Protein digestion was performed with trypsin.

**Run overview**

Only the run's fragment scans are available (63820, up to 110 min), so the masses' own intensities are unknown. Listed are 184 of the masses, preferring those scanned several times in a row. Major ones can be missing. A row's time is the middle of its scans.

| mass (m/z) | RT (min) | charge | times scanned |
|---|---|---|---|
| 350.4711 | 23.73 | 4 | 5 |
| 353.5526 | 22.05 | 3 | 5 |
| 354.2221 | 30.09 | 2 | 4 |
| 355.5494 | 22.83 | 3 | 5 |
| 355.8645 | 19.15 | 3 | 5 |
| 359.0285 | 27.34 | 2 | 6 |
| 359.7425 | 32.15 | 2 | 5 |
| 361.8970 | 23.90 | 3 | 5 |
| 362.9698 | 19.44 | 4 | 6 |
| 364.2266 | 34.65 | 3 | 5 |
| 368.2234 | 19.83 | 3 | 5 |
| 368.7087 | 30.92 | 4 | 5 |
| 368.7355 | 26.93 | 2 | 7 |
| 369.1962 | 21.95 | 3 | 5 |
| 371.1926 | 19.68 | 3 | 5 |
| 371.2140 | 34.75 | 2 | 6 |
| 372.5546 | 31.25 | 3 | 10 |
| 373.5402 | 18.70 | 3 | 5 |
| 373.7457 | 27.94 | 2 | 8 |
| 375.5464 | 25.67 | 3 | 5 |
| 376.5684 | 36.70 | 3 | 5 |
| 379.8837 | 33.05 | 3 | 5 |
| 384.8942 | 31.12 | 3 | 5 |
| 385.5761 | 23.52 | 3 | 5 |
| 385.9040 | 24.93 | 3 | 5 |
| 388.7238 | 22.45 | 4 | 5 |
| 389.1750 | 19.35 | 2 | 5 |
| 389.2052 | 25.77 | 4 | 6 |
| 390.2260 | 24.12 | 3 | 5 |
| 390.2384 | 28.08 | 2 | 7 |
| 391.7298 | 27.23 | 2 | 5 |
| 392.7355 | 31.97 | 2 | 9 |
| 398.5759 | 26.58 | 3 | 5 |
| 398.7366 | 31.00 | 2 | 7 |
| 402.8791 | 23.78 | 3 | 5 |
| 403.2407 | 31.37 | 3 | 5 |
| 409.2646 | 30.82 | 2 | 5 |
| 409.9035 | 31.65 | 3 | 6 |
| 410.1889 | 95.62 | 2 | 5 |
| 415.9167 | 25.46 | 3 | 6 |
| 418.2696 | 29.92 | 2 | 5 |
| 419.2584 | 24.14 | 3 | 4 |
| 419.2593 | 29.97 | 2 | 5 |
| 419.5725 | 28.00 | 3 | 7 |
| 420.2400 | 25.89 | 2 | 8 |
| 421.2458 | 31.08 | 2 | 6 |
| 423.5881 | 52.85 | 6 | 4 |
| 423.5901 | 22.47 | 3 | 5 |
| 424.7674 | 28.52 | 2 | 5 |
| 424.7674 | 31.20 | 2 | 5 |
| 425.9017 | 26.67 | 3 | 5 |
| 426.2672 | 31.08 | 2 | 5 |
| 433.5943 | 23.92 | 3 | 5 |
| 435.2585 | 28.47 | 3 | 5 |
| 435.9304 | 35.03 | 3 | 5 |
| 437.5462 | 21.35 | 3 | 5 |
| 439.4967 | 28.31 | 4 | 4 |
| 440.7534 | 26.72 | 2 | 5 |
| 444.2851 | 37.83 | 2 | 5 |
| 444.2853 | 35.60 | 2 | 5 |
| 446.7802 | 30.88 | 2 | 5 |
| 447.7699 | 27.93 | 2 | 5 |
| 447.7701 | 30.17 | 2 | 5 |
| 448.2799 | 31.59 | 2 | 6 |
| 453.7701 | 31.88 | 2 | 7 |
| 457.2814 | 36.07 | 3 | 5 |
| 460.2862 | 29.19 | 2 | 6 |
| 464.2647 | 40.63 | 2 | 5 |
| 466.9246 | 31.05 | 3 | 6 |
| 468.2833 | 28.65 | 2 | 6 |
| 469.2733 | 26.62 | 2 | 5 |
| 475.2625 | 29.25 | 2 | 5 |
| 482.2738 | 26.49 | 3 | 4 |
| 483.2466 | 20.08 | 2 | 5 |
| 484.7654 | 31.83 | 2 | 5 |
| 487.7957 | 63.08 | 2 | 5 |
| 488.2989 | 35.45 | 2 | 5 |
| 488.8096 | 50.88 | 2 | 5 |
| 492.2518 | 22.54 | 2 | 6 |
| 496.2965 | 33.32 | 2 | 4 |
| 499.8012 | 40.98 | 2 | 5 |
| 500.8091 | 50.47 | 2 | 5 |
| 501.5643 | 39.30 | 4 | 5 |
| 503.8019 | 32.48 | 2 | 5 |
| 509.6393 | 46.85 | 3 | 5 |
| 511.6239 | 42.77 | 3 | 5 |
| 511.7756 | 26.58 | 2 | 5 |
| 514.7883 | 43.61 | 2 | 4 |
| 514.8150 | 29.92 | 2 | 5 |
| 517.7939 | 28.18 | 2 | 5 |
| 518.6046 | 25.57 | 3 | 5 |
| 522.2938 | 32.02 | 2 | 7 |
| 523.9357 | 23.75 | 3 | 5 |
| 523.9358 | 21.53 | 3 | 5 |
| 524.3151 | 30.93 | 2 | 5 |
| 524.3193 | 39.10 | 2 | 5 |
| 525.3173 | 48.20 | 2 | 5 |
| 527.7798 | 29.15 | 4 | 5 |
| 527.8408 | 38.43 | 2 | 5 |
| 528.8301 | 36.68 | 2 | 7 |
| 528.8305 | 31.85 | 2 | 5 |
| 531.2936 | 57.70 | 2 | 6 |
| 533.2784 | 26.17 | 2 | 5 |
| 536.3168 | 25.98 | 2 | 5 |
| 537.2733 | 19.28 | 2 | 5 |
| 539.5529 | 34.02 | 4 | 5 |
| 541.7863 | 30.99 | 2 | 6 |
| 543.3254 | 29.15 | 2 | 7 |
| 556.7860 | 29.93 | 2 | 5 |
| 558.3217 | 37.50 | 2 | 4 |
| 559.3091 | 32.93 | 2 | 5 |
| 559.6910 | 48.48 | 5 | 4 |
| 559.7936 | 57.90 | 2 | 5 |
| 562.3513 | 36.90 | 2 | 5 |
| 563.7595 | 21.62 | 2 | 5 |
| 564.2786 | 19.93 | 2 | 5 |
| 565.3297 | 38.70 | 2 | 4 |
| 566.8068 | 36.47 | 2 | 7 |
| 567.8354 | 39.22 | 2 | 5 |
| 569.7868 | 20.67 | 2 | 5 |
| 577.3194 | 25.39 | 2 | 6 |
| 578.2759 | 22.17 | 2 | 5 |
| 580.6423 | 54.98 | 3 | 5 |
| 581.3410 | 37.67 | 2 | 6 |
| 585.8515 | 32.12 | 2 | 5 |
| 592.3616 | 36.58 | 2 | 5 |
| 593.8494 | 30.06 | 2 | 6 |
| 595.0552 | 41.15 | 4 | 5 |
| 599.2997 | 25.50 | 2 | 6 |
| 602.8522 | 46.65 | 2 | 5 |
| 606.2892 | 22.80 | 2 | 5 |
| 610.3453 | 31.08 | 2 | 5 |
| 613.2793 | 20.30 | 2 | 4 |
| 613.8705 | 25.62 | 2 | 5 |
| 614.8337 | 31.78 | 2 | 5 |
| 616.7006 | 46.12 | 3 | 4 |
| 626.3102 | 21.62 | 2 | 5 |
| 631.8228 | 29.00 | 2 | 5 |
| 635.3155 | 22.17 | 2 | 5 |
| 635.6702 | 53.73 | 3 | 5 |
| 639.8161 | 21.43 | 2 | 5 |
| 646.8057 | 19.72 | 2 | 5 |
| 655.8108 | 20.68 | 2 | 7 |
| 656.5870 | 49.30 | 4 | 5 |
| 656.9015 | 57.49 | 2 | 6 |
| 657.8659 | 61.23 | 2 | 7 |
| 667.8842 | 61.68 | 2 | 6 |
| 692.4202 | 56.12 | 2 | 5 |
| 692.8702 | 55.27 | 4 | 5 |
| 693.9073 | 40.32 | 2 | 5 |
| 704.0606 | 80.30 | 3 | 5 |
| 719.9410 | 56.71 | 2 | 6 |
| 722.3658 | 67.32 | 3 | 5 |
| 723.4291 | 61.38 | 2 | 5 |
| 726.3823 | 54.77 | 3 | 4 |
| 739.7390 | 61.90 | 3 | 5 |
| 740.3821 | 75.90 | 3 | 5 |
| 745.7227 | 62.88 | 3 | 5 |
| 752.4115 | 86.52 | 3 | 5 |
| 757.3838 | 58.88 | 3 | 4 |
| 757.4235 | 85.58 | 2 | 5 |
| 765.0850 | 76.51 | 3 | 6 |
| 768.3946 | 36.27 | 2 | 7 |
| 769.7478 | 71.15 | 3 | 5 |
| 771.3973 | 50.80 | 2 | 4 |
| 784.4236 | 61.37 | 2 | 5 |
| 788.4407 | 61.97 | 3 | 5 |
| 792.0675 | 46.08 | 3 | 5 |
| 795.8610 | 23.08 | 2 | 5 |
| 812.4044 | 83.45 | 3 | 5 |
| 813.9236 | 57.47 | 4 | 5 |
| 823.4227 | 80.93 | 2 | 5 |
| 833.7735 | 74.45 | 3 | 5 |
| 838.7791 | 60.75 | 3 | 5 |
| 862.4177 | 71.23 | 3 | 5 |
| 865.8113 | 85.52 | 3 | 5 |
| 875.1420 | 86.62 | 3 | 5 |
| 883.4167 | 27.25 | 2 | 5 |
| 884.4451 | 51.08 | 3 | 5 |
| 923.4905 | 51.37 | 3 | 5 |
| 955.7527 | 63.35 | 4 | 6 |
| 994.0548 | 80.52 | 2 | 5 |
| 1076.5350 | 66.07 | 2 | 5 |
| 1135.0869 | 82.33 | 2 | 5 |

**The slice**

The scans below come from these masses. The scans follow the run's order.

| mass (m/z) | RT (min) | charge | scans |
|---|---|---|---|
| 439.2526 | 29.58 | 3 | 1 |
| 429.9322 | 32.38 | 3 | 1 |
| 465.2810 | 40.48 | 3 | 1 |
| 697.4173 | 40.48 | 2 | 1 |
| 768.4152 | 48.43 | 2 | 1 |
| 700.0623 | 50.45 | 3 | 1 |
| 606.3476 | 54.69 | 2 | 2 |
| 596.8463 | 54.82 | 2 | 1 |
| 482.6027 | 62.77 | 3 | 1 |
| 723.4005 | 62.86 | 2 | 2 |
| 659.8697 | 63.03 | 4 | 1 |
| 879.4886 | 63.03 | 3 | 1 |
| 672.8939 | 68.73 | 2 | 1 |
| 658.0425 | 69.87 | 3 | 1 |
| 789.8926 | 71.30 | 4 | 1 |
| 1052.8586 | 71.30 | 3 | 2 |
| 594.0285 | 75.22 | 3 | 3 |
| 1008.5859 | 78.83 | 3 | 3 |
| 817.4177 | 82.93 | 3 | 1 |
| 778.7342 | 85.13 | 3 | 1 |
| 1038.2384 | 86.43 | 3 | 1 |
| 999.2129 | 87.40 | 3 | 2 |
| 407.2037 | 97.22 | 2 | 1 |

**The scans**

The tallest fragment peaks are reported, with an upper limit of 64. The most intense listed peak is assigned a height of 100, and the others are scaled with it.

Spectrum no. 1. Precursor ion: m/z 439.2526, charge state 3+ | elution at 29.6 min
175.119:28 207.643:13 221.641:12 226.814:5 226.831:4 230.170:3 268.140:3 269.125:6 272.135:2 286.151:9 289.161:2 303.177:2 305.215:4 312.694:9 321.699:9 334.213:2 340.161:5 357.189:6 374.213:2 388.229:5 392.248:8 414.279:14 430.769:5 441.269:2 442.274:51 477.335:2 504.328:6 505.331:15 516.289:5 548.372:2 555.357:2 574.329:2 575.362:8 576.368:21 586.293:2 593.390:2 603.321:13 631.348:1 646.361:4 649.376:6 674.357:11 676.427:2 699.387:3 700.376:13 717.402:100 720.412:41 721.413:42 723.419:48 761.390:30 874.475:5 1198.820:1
Proposed sequence: [TMTpro]-HISASQVNR (prob. 99%)
Fragment matches:
ion	m/z
y1 +R	175.12
y2 +N	289.16
y3 +V	388.23
y4 +Q	516.29
y5 +S	603.32
y6 +A	674.36
y7 +S	761.39
y8 +I	874.48
b1 +[TMTpro]-H	442.27
b1²⁺	221.64
b2 +I	555.36
b3²⁺ +S	321.70
y2-NH3	272.14
y5-NH3	586.29
b3-H2O²⁺	312.69
a1	414.28
tag ion	305.22

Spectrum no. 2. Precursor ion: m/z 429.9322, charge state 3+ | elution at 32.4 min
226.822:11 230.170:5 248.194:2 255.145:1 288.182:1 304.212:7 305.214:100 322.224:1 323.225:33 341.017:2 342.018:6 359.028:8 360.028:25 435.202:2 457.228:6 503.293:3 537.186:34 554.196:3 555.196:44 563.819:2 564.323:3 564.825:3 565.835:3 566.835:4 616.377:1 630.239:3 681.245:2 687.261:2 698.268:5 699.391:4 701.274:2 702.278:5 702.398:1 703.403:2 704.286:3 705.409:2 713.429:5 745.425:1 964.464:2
Proposed sequence: [TMTpro]-NRPIGVTAR (prob. 55%) or none of these (prob. 45%)
Fragment matches:
ion	m/z
y5	503.29
y6 +I	616.38
y7 +P	713.43
b2²⁺ +[TMTpro]-NR	288.18
tag ion	305.21

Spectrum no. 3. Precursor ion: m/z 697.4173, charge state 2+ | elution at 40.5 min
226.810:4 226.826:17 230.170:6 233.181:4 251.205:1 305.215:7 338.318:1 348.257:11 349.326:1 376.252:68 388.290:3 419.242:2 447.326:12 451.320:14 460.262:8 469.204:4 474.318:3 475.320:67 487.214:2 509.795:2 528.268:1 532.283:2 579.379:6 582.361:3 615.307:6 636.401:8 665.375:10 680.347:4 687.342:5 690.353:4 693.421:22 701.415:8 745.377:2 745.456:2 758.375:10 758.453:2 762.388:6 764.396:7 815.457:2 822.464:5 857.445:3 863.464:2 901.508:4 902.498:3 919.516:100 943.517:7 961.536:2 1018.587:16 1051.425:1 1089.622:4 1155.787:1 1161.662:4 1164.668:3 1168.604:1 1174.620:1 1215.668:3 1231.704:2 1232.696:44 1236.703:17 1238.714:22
Proposed sequence: [TMTpro]-AVPEGGQK[TMTpro] (prob. 99%)
Fragment matches:
ion	m/z
y1 +K[TMTpro]	451.32
y2 +Q	579.38
y3 +G	636.40
y4 +G	693.42
y5 +E	822.46
y6 +P	919.52
y6²⁺	460.26
y7 +V	1018.59
y7²⁺	509.80
b1 +[TMTpro]-A	376.25
b2 +V	475.32
b4 +PE	701.42
b6 +GG	815.46
b7 +Q	943.52
y6-H2O	901.51
y6-NH3	902.50
a1	348.26
a2	447.33
int PEGGQ	469.20
tag ion	305.22

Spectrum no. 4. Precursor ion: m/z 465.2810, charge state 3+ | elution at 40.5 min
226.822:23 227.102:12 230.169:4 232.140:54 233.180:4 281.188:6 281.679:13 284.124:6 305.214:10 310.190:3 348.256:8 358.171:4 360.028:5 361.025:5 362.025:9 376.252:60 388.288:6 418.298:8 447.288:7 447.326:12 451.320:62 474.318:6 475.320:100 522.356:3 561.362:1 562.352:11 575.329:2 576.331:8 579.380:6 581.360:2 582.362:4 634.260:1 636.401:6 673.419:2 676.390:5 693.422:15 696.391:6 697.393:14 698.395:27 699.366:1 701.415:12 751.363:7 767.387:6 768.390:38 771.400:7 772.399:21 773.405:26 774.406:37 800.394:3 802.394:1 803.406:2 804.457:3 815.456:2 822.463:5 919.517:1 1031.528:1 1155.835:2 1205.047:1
Same neutral mass as scan 3, in a different charge state and at about the same time. Shared peaks include scan 3's b4, b6, y1, y2, y3, y4, y5 and y6.
Proposed sequence: [TMTpro]-AVPEGGQK[TMTpro] (prob. 99%)
Fragment matches:
ion	m/z
y1 +K[TMTpro]	451.32
y2 +Q	579.38
y3 +G	636.40
y4 +G	693.42
y5 +E	822.46
y6 +P	919.52
b1 +[TMTpro]-A	376.25
b2 +V	475.32
b4 +PE	701.42
b6 +GG	815.46
y2-NH3	562.35
y2-NH3²⁺	281.68
y3-NH3²⁺	310.19
y4-NH3	676.39
y5-H2O	804.46
a1	348.26
a2	447.33
a4	673.42
int PE	227.10
int PEG	284.12
tag ion	305.21

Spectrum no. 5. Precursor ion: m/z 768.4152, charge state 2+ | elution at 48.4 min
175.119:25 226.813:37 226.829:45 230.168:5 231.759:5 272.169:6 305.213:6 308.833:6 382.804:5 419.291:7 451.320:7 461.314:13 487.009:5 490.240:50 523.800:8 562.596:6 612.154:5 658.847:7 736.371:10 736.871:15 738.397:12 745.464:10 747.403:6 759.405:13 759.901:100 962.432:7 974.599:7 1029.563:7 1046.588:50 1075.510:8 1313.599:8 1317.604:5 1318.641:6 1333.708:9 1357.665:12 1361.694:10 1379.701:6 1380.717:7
Proposed sequence: [TMTpro]-RLGNSVDWER (prob. 98%)
Fragment matches:
ion	m/z
y1 +R	175.12
y3 +WE	490.24
y8	962.43
y9 +L	1075.51
b1 +[TMTpro]-R	461.31
b4 +LGN	745.46
b7 +SVD	1046.59
b7²⁺	523.80
b7-NH3	1029.56
precursor-H2O²⁺	759.41
precursor-NH3²⁺	759.90
tag ion	305.21

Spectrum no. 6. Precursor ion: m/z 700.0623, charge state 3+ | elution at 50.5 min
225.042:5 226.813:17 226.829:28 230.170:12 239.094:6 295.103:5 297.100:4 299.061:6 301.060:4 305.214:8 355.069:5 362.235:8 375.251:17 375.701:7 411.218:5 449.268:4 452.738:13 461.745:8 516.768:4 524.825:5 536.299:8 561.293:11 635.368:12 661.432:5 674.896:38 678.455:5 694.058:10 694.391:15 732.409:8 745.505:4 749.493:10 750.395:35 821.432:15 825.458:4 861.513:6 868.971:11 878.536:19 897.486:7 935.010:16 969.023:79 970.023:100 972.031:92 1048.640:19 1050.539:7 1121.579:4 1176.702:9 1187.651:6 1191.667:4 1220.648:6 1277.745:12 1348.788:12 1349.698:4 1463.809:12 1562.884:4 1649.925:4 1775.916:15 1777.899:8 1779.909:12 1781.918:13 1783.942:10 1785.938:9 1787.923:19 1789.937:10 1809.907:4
Proposed sequence: [TMTpro]-GSSVDATQAVEAAK[TMTpro]R (prob. 99%)
Fragment matches:
ion	m/z
y3 +AK[TMTpro]R	678.46
y4 +A	749.49
y4²⁺	375.25
y5 +E	878.54
y7 +AV	1048.64
y7²⁺	524.83
y8 +Q	1176.70
y9 +T	1277.75
y10 +A	1348.79
y10²⁺	674.90
y11 +D	1463.81
y11²⁺	732.41
y12 +V	1562.88
y13 +S	1649.93
y13²⁺	825.46
y14²⁺ +S	868.97
b1 +[TMTpro]-G	362.24
b2 +S	449.27
b3 +S	536.30
b4 +V	635.37
b5 +D	750.40
b6 +A	821.43
b8 +TQ	1050.54
b9 +A	1121.58
b10 +V	1220.65
b11 +E	1349.70
y3-NH3	661.43
y5-NH3	861.51
precursor-H2O³⁺	694.06
precursor-NH3³⁺	694.39
tag ion	305.21

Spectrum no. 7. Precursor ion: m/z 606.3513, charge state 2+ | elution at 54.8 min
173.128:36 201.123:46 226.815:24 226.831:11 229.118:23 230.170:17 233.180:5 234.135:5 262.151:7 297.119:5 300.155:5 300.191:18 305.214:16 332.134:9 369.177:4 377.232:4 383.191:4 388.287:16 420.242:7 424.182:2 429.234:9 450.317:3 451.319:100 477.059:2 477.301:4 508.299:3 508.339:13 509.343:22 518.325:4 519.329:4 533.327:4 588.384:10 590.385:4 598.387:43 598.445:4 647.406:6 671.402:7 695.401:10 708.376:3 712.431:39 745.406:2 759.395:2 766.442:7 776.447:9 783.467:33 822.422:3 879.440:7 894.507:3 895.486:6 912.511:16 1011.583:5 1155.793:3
Proposed sequence: SIVEANFK[TMTpro] (prob. 99%)
Fragment matches:
ion	m/z
y1 +K[TMTpro]	451.32
y2 +F	598.39
y3 +N	712.43
y4 +A	783.47
y5 +E	912.51
y6 +V	1011.58
b2 +SI	201.12
b3 +V	300.19
b4 +E	429.23
y3-NH3	695.40
y4-NH3	766.44
y5-H2O	894.51
y5-NH3	895.49
a2	173.13
int VE	229.12
int VEA	300.16
tag ion	305.21

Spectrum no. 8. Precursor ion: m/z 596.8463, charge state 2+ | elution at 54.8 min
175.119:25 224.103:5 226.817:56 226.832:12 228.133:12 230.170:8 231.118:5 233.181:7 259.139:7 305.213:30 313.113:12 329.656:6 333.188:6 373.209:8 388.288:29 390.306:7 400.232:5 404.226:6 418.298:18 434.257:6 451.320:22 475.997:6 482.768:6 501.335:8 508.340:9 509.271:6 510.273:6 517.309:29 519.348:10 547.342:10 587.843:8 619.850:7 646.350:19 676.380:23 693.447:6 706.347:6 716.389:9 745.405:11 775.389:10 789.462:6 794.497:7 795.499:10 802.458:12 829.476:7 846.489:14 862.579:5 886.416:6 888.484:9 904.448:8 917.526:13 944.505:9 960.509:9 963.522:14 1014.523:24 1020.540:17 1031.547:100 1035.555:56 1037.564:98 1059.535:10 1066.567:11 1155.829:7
Proposed sequence: [TMTpro]-LQ[Deamidated]ELGATR (prob. 99%)
Fragment matches:
ion	m/z
y1 +R	175.12
y4 +GAT	404.23
y5 +L	517.31
y6 +E	646.35
y7 +Q[Deamidated]	775.39
b1 +[TMTpro]-L	418.30
b2 +Q[Deamidated]	547.34
b3 +E	676.38
b4 +L	789.46
b5 +G	846.49
b6 +A	917.53
y2-NH3	259.14
a1	390.31
a2	519.35
precursor-H2O²⁺	587.84
tag ion	305.21

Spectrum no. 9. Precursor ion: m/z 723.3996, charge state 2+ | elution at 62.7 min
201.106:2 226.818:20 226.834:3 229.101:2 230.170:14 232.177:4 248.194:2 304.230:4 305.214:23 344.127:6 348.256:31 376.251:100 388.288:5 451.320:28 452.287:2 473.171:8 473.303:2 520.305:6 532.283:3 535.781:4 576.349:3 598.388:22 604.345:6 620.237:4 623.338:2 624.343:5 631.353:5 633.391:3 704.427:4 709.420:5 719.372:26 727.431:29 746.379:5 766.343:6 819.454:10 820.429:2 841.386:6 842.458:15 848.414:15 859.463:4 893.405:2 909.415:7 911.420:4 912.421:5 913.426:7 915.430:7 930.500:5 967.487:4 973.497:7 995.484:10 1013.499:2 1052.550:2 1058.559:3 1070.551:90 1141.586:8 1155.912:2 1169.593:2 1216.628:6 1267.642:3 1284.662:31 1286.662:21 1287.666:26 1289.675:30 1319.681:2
Proposed sequence: [TMTpro]-APMDEFK[TMTpro] (prob. 99%)
Fragment matches:
ion	m/z
y1 +K[TMTpro]	451.32
y2 +F	598.39
y3 +E	727.43
y4 +D	842.46
y5 +M	973.50
y6 +P	1070.55
y6²⁺	535.78
b1 +[TMTpro]-A	376.25
b2 +P	473.30
b3 +M	604.35
b4 +D	719.37
b5 +E	848.41
b6 +F	995.48
y3-H2O	709.42
y6-H2O	1052.55
a1	348.26
a3	576.35
a6	967.49
int PM-CO	201.11
int PM	229.10
int PMD	344.13
int PMDE	473.17
int PMDEF	620.24
tag ion	305.21

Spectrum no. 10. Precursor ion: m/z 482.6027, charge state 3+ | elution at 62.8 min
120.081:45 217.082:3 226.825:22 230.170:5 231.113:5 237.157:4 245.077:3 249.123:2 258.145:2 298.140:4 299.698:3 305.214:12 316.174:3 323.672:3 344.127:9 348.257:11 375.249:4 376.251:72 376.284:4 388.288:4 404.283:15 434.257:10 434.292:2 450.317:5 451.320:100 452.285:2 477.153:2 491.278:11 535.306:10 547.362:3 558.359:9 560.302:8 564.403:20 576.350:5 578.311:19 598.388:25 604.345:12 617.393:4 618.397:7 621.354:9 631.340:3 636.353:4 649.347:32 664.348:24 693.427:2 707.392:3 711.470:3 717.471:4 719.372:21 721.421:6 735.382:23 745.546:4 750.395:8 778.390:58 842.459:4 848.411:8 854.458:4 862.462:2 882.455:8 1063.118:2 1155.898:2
Same neutral mass as scan 9, at another charge and at about the same time. Recurring here: that scan's b1, b3, b4, b5, y1, y2 and y4.
Proposed sequence: [TMTpro]-APMDEFK[TMTpro] (prob. 95%)
Fragment matches:
ion	m/z
y1 +K[TMTpro]	451.32
y2 +F	598.39
y2²⁺	299.70
y4 +DE	842.46
b1 +[TMTpro]-A	376.25
b3 +PM	604.35
b4 +D	719.37
b5 +E	848.41
y1-NH3	434.29
a1	348.26
a3	576.35
int DE-CO	217.08
int DE	245.08
int PMD	344.13
Imm-F	120.08
tag ion	305.21

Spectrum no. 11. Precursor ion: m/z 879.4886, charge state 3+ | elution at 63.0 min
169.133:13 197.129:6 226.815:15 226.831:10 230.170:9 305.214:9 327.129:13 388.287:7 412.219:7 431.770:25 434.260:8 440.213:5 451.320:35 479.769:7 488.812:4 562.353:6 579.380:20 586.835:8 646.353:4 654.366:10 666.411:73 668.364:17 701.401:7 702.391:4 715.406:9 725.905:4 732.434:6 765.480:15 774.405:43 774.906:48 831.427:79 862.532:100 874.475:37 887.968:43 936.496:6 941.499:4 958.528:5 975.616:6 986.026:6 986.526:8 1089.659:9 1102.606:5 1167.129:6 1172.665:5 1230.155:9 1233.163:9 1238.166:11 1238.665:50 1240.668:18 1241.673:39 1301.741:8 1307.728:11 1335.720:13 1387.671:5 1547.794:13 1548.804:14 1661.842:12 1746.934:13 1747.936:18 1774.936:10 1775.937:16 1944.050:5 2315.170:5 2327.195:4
Proposed sequence: [TMTpro]-EAARPEITYPDNLPVSQK[TMTpro] (prob. 99%)
Fragment matches:
ion	m/z
y1 +K[TMTpro]	451.32
y2 +Q	579.38
y3 +S	666.41
y4 +V	765.48
y5 +P	862.53
y5²⁺	431.77
y6 +L	975.62
y7 +N	1089.66
y9 +PD	1301.74
b1 +[TMTpro]-E	434.26
b4 +AAR	732.43
b6 +PE	958.53
b6²⁺	479.77
b8 +IT	1172.67
b8²⁺	586.84
b9 +Y	1335.72
b9²⁺	668.36
b11 +PD	1547.79
b11²⁺	774.41
b12 +N	1661.84
b12²⁺	831.43
b13 +L	1774.94
b13²⁺	887.97
b14²⁺ +P	936.50
b15²⁺ +V	986.03
y2-NH3	562.35
b4-NH3	715.41
b6-NH3	941.50
a9	1307.73
a13	1746.93
int PV-CO	169.13
int PV	197.13
int PDN	327.13
int PVSQ	412.22
int PDNL	440.21
tag ion	305.21
b11²⁺ iso1	774.91
b15²⁺ iso1	986.53
b11 iso1	1548.80
a13 iso1	1747.94
b13 iso1	1775.94

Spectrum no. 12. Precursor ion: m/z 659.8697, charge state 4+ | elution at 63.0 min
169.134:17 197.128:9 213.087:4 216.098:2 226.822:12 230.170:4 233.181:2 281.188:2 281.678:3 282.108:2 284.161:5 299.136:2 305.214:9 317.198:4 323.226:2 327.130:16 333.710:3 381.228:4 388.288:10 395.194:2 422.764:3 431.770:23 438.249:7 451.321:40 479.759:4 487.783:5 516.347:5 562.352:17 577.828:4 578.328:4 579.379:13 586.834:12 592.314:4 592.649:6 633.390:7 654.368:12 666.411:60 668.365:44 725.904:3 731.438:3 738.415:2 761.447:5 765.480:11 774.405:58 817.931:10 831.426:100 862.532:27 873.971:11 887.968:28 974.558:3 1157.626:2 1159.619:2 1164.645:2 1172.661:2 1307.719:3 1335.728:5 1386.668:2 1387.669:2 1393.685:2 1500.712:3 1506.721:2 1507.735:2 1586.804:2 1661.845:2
Same neutral mass as scan 11, at another charge and at about the same time. Shared peaks include that scan's b12²⁺, b13²⁺, y1, y2, y3, y4, y5 and y5²⁺.
Proposed sequence: [TMTpro]-EAARPEITYPDNLPVSQK[TMTpro] (prob. 99%)
Fragment matches:
ion	m/z
y1 +K[TMTpro]	451.32
y2 +Q	579.38
y3 +S	666.41
y3²⁺	333.71
y4 +V	765.48
y5 +P	862.53
y5²⁺	431.77
b8	1172.66
b8²⁺	586.83
b9 +Y	1335.73
b9²⁺	668.37
b11²⁺ +PD	774.41
b12 +N	1661.85
b12²⁺	831.43
b13²⁺ +L	887.97
y2-NH3	562.35
y2-NH3²⁺	281.68
y5-H2O²⁺	422.76
b8-H2O²⁺	577.83
int PV-CO	169.13
int PV	197.13
int PD	213.09
int SQ	216.10
int PVS	284.16
int PDN	327.13
tag ion	305.21
b8-H2O²⁺ iso1	578.33

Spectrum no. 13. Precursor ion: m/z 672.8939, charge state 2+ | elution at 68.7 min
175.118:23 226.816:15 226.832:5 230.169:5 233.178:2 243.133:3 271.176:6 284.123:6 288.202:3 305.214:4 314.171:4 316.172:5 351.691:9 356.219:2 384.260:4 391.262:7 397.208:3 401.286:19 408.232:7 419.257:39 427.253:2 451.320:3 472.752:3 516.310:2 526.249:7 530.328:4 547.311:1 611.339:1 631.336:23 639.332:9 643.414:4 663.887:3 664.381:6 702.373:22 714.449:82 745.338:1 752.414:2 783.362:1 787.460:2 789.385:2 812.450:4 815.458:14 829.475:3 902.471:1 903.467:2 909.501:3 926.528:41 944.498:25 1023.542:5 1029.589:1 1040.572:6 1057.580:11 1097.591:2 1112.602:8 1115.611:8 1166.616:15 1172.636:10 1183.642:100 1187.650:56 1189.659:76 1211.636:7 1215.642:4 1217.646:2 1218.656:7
Proposed sequence: [TMTpro]-NPDALELIR (prob. 99%)
Fragment matches:
ion	m/z
y1 +R	175.12
y2 +I	288.20
y3 +L	401.29
y4 +E	530.33
y5 +L	643.41
y6 +A	714.45
y7 +D	829.48
y8 +P	926.53
b1 +[TMTpro]-N	419.26
b2 +P	516.31
b3 +D	631.34
b4 +A	702.37
b5 +L	815.46
b6 +E	944.50
b7 +L	1057.58
y2-NH3	271.18
y3-NH3	384.26
y7-NH3	812.45
y8-NH3	909.50
a1	391.26
a5	787.46
a7	1029.59
precursor-H2O²⁺	663.89
precursor-NH3²⁺	664.38
int LE	243.13
int PDA	284.12
int ALE	314.17
int LEL	356.22
int PDAL	397.21
int ALEL	427.25
int PDALE	526.25
int PDALEL	639.33
tag ion	305.21

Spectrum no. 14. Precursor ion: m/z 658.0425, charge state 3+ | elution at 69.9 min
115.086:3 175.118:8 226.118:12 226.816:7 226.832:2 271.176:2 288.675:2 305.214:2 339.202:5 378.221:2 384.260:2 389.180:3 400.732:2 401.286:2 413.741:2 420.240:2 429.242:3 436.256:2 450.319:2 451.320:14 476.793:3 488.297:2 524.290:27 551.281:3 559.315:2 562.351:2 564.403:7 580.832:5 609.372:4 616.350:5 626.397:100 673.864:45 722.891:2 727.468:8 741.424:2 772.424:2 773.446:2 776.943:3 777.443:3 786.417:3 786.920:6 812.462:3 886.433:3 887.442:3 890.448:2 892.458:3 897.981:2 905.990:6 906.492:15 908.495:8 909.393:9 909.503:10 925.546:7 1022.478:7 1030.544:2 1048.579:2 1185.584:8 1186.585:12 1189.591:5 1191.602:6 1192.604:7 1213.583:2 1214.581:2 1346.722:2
Proposed sequence: [TMTpro]-DRLTAADLADPQLLR (prob. 99%)
Fragment matches:
ion	m/z
y1 +R	175.12
y3 +LL	401.29
y5 +PQ	626.40
y6 +D	741.42
y7 +A	812.46
y8 +L	925.55
y14²⁺	776.94
b1 +[TMTpro]-D	420.24
b2²⁺ +R	288.68
b7²⁺	524.29
b8²⁺ +L	580.83
b9²⁺ +A	616.35
b10 +D	1346.72
b10²⁺	673.86
b12²⁺ +PQ	786.42
y2-NH3	271.18
y3-NH3	384.26
y5-NH3	609.37
b2-NH3	559.32
b4-NH3	773.45
b7-NH3	1030.54
int PQ	226.12
int PQL	339.20
tag ion	305.21
y14²⁺ iso1	777.44
b12²⁺ iso1	786.92

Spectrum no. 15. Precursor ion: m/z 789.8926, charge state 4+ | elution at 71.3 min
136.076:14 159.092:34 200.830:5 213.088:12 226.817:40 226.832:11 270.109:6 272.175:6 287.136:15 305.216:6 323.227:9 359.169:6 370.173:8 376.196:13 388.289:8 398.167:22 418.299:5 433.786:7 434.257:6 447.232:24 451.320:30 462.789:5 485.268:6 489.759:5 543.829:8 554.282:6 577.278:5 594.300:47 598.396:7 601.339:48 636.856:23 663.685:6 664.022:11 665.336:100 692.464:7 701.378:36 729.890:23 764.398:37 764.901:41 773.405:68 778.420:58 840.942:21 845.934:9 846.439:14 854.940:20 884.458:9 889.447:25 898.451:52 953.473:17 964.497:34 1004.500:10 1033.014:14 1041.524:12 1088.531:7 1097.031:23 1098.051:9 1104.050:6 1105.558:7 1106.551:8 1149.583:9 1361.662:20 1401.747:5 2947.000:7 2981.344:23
Proposed sequence: [TMTpro]-EK[TMTpro]GYDAEGSYSPDGQWIAFASNR (prob. 99%)
Fragment matches:
ion	m/z
y3 +SNR	376.20
y4 +A	447.23
y5 +F	594.30
y6 +A	665.34
y7 +I	778.42
y8 +W	964.50
y10 +GQ	1149.58
y12 +PD	1361.66
b1 +[TMTpro]-E	434.26
b2²⁺ +K[TMTpro]	433.79
b4²⁺ +GY	543.83
b5²⁺ +D	601.34
b6²⁺ +A	636.86
b7 +E	1401.75
b7²⁺	701.38
b8²⁺ +G	729.89
b9²⁺ +S	773.41
b10²⁺ +Y	854.94
b11²⁺ +S	898.45
b13²⁺ +PD	1004.50
b14²⁺ +G	1033.01
b15²⁺ +Q	1097.03
y3-NH3	359.17
y5-NH3	577.28
b9-H2O²⁺	764.40
b9-NH3²⁺	764.90
b10-H2O²⁺	845.93
b11-H2O²⁺	889.45
b15-NH3²⁺	1088.53
int PD	213.09
int PDG	270.11
int PDGQ	398.17
Imm-Y	136.08
Imm-W	159.09
tag ion	305.22
b10-H2O²⁺ iso1	846.44

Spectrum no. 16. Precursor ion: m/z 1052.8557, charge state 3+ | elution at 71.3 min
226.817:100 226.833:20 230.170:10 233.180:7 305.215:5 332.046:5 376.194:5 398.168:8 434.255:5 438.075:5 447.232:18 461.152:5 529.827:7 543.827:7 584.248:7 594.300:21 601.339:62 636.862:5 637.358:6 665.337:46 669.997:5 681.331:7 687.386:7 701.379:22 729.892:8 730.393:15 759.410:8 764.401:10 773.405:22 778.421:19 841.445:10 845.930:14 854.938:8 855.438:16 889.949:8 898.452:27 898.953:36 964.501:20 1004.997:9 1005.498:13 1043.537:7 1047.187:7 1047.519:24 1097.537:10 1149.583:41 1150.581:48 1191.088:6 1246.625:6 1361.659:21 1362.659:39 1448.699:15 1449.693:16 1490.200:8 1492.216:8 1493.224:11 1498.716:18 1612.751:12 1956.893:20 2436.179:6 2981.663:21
Same neutral mass as scan 15, in a different charge state and at about the same time. The peaks in common include scan 15's y3, y4, y5, y6, y7, y8, y10 and y12.
Proposed sequence: [TMTpro]-EK[TMTpro]GYDAEGSYSPDGQWIAFASNR (prob. 99%)
Fragment matches:
ion	m/z
y3 +SNR	376.19
y4 +A	447.23
y5 +F	594.30
y6 +A	665.34
y7 +I	778.42
y8 +W	964.50
y10 +GQ	1149.58
y12 +PD	1361.66
y12²⁺	681.33
y13 +S	1448.70
b1 +[TMTpro]-E	434.26
b4²⁺ +K[TMTpro]GY	543.83
b5²⁺ +D	601.34
b6²⁺ +A	636.86
b7²⁺ +E	701.38
b8²⁺ +G	729.89
b9²⁺ +S	773.41
b10²⁺ +Y	854.94
b11²⁺ +S	898.45
b17²⁺	1246.63
b9-H2O²⁺	764.40
b10-H2O²⁺	845.93
b11-NH3²⁺	889.95
precursor-NH3³⁺	1047.19
int PDGQ	398.17
int PDGQW	584.25
tag ion	305.22
b10²⁺ iso1	855.44
b11²⁺ iso1	898.95
y10 iso1	1150.58
y13 iso1	1449.69

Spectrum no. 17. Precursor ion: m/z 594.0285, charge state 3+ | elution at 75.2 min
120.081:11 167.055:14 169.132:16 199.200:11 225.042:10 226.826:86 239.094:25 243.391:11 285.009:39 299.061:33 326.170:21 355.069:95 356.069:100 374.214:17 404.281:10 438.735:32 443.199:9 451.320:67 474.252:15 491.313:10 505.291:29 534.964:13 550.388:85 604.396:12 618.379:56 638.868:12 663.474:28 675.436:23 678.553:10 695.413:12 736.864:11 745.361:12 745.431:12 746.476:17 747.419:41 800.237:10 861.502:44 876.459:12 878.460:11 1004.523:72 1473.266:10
Proposed sequence: [TMTpro]-EAIEEAGLIVK[TMTpro] (prob. 99%)
Fragment matches:
ion	m/z
y1 +K[TMTpro]	451.32
y2 +V	550.39
y3 +I	663.47
b2 +[TMTpro]-EA	505.29
b3 +I	618.38
b4 +E	747.42
b5 +E	876.46
b7 +AG	1004.52

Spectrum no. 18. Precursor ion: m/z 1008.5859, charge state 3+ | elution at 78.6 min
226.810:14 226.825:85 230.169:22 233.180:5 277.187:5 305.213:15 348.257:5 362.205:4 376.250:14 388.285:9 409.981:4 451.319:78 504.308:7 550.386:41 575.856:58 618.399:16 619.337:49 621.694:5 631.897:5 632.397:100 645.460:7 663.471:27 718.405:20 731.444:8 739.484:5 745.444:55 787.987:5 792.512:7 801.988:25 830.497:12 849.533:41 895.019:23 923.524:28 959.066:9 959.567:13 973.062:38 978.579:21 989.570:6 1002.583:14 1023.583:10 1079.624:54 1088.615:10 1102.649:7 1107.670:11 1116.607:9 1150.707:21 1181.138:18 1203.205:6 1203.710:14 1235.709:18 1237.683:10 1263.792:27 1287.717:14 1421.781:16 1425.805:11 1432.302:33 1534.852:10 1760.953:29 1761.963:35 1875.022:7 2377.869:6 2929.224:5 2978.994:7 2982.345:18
Proposed sequence: [TMTpro]-AQDVK[TMTpro]LPELGEGVTEGELVK[TMTpro] (prob. 99%)
Fragment matches:
ion	m/z
y1 +K[TMTpro]	451.32
y2 +V	550.39
y3 +L	663.47
y4 +E	792.51
y5 +G	849.53
y6 +E	978.58
y7 +T	1079.62
y9 +GV	1235.71
y11 +GE	1421.78
y12 +L	1534.85
y14 +PE	1760.95
y17²⁺ +VK[TMTpro]L	1203.21
b1 +[TMTpro]-A	376.25
b2 +Q	504.31
b3 +D	619.34
b4 +V	718.41
b5 +K[TMTpro]	1150.71
b5²⁺	575.86
b6 +L	1263.79
b6²⁺	632.40
b8²⁺ +PE	745.44
b9²⁺ +L	801.99
b10²⁺ +G	830.50
b11²⁺ +E	895.02
b12²⁺ +G	923.52
b13²⁺ +V	973.06
b14²⁺ +T	1023.58
b17²⁺ +EGE	1181.14
b18²⁺ +L	1237.68
y3-H2O	645.46
a1	348.26
precursor-H2O³⁺	1002.58
tag ion	305.21
y17²⁺ iso1	1203.71
y14 iso1	1761.96

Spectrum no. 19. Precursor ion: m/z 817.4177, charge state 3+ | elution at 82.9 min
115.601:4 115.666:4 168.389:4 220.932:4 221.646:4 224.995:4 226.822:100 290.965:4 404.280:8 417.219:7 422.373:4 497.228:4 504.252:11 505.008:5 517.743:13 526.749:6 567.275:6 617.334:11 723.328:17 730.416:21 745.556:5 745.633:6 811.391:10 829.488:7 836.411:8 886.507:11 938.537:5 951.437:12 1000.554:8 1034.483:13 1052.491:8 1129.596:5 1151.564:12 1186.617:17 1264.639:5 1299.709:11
Proposed sequence: [TMTpro]-MDDGLDTVIGENGVLLSGGQR (prob. 99%)
Fragment matches:
ion	m/z
y4	417.22
y5 +S	504.25
y6 +L	617.33
y7 +L	730.42
y8 +V	829.49
y9 +G	886.51
y10 +N	1000.55
y11 +E	1129.60
y12 +G	1186.62
y13 +I	1299.71
b4	723.33
b5 +L	836.41
b6 +D	951.44
b7 +T	1052.49
b8 +V	1151.56
b9 +I	1264.64
b7-H2O	1034.48

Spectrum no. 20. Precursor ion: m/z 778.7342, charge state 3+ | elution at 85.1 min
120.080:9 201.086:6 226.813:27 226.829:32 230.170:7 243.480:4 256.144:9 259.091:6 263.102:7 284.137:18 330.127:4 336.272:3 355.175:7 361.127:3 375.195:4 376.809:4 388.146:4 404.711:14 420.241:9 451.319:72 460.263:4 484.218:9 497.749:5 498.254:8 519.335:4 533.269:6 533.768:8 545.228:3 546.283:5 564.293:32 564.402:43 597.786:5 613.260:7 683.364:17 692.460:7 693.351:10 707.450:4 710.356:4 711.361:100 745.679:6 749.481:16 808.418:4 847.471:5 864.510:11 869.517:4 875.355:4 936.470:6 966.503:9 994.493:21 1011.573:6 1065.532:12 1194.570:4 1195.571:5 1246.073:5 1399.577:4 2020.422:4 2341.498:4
Proposed sequence: [TMTpro]-DGSFPWAEEFDGQIK[TMTpro] (prob. 99%)
Fragment matches:
ion	m/z
y1 +K[TMTpro]	451.32
y2 +I	564.40
y3 +Q	692.46
y4 +G	749.48
y5 +D	864.51
y6 +F	1011.57
b1 +[TMTpro]-D	420.24
b3 +GS	564.29
b4 +F	711.36
b5 +P	808.42
b6 +W	994.49
b7 +A	1065.53
b8 +E	1194.57
b3-H2O	546.28
b4-H2O	693.35
a4	683.36
a6	966.50
int AE	201.09
int PW-CO	256.14
int EE	259.09
int FD	263.10
int PW	284.14
int AEE	330.13
int PWA	355.18
int PWAE	484.22
int PWAEE	613.26
Imm-F	120.08
b8 iso1	1195.57

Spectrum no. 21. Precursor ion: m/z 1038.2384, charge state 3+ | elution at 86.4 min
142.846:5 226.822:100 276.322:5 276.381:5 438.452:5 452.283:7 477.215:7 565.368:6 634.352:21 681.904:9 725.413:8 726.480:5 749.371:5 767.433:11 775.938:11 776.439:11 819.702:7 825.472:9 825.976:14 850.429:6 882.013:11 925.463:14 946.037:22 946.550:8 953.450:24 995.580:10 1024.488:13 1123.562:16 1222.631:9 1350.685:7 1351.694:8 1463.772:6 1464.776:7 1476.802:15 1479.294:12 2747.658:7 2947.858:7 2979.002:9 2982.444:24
Proposed sequence: [TMTpro]-FISDK[TMTpro]YSTVLQVVSSTDTSVTAR (prob. 99%)
Fragment matches:
ion	m/z
y6	634.35
y7 +D	749.37
y8 +T	850.43
y10 +SS	1024.49
y11 +V	1123.56
y12 +V	1222.63
y13 +Q	1350.69
y14 +L	1463.77
b1 +[TMTpro]-F	452.28
b2 +I	565.37
b4 +SD	767.43
b6²⁺ +K[TMTpro]Y	681.90
b7²⁺ +S	725.41
b8²⁺ +T	775.94
b9²⁺ +V	825.47
b10²⁺ +L	882.01
b11²⁺ +Q	946.04
b12²⁺ +V	995.58
b8²⁺ iso1	776.44
b9²⁺ iso1	825.98
y13 iso1	1351.69
y14 iso1	1464.78

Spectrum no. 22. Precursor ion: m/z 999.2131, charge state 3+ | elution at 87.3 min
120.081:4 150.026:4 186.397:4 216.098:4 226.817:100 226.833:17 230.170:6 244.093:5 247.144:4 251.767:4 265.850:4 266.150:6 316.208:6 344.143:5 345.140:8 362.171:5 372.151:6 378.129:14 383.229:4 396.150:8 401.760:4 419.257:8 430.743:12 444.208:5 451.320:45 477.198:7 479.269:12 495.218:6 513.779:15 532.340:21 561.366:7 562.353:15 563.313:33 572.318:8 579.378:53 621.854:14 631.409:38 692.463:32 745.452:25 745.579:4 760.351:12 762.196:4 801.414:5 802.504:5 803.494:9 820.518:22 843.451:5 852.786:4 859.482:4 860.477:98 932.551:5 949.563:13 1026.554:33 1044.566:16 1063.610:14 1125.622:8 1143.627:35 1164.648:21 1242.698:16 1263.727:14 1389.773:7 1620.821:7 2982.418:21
Proposed sequence: [TMTpro]-NIVNDPSVVFDDIVTNEQIQK[TMTpro] (prob. 99%)
Fragment matches:
ion	m/z
y1 +K[TMTpro]	451.32
y2 +Q	579.38
y3 +I	692.46
y4 +Q	820.52
y5 +E	949.56
y6 +N	1063.61
y7 +T	1164.65
y8 +V	1263.73
b1 +[TMTpro]-N	419.26
b2 +I	532.34
b3 +V	631.41
b4 +N	745.45
b5 +D	860.48
b7 +PS	1044.57
b8 +V	1143.63
b9 +V	1242.70
b10 +F	1389.77
y2-H2O	561.37
y2-NH3	562.35
y4-NH3	803.49
b5-NH3	843.45
b7-H2O	1026.55
b8-H2O	1125.62
int TN	216.10
int NE	244.09
int VF	247.14
int DDI	344.14
int TNE	345.14
int VFD	362.17
int NEQ	372.15
int FDD	378.13
int PSVV	383.23
int VTNE	444.21
int VFDD	477.20
Imm-F	120.08

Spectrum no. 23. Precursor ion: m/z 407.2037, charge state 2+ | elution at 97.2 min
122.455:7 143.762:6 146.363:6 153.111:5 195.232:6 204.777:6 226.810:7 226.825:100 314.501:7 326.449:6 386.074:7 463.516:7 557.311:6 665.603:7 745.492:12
Proposed sequence: unassigned

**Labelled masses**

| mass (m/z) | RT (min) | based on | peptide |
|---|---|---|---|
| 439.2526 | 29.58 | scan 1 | [TMTpro]-HISASQVNR |
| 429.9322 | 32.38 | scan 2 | [TMTpro]-NRPIGVTAR (uncertain) |
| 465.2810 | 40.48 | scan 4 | [TMTpro]-AVPEGGQK[TMTpro] |
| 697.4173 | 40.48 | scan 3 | [TMTpro]-AVPEGGQK[TMTpro] |
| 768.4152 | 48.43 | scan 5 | [TMTpro]-RLGNSVDWER |
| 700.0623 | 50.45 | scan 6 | [TMTpro]-GSSVDATQAVEAAK[TMTpro]R |
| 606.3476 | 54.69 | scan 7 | SIVEANFK[TMTpro] |
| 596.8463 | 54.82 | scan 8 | [TMTpro]-LQ[Deamidated]ELGATR |
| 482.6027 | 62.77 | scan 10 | [TMTpro]-APMDEFK[TMTpro] |
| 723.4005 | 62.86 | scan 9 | [TMTpro]-APMDEFK[TMTpro] |
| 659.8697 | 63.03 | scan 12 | [TMTpro]-EAARPEITYPDNLPVSQK[TMTpro] |
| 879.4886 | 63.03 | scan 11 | [TMTpro]-EAARPEITYPDNLPVSQK[TMTpro] |
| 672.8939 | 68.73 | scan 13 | [TMTpro]-NPDALELIR |
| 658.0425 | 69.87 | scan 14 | [TMTpro]-DRLTAADLADPQLLR |
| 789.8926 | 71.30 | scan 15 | [TMTpro]-EK[TMTpro]GYDAEGSYSPDGQWIAFASNR |
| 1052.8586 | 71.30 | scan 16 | [TMTpro]-EK[TMTpro]GYDAEGSYSPDGQWIAFASNR |
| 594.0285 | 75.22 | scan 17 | [TMTpro]-EAIEEAGLIVK[TMTpro] |
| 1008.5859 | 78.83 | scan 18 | [TMTpro]-AQDVK[TMTpro]LPELGEGVTEGELVK[TMTpro] |
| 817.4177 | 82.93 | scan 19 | [TMTpro]-MDDGLDTVIGENGVLLSGGQR |
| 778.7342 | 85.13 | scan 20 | [TMTpro]-DGSFPWAEEFDGQIK[TMTpro] |
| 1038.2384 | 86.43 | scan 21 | [TMTpro]-FISDK[TMTpro]YSTVLQVVSSTDTSVTAR |
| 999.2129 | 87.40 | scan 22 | [TMTpro]-NIVNDPSVVFDDIVTNEQIQK[TMTpro] |
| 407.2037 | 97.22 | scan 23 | unassigned |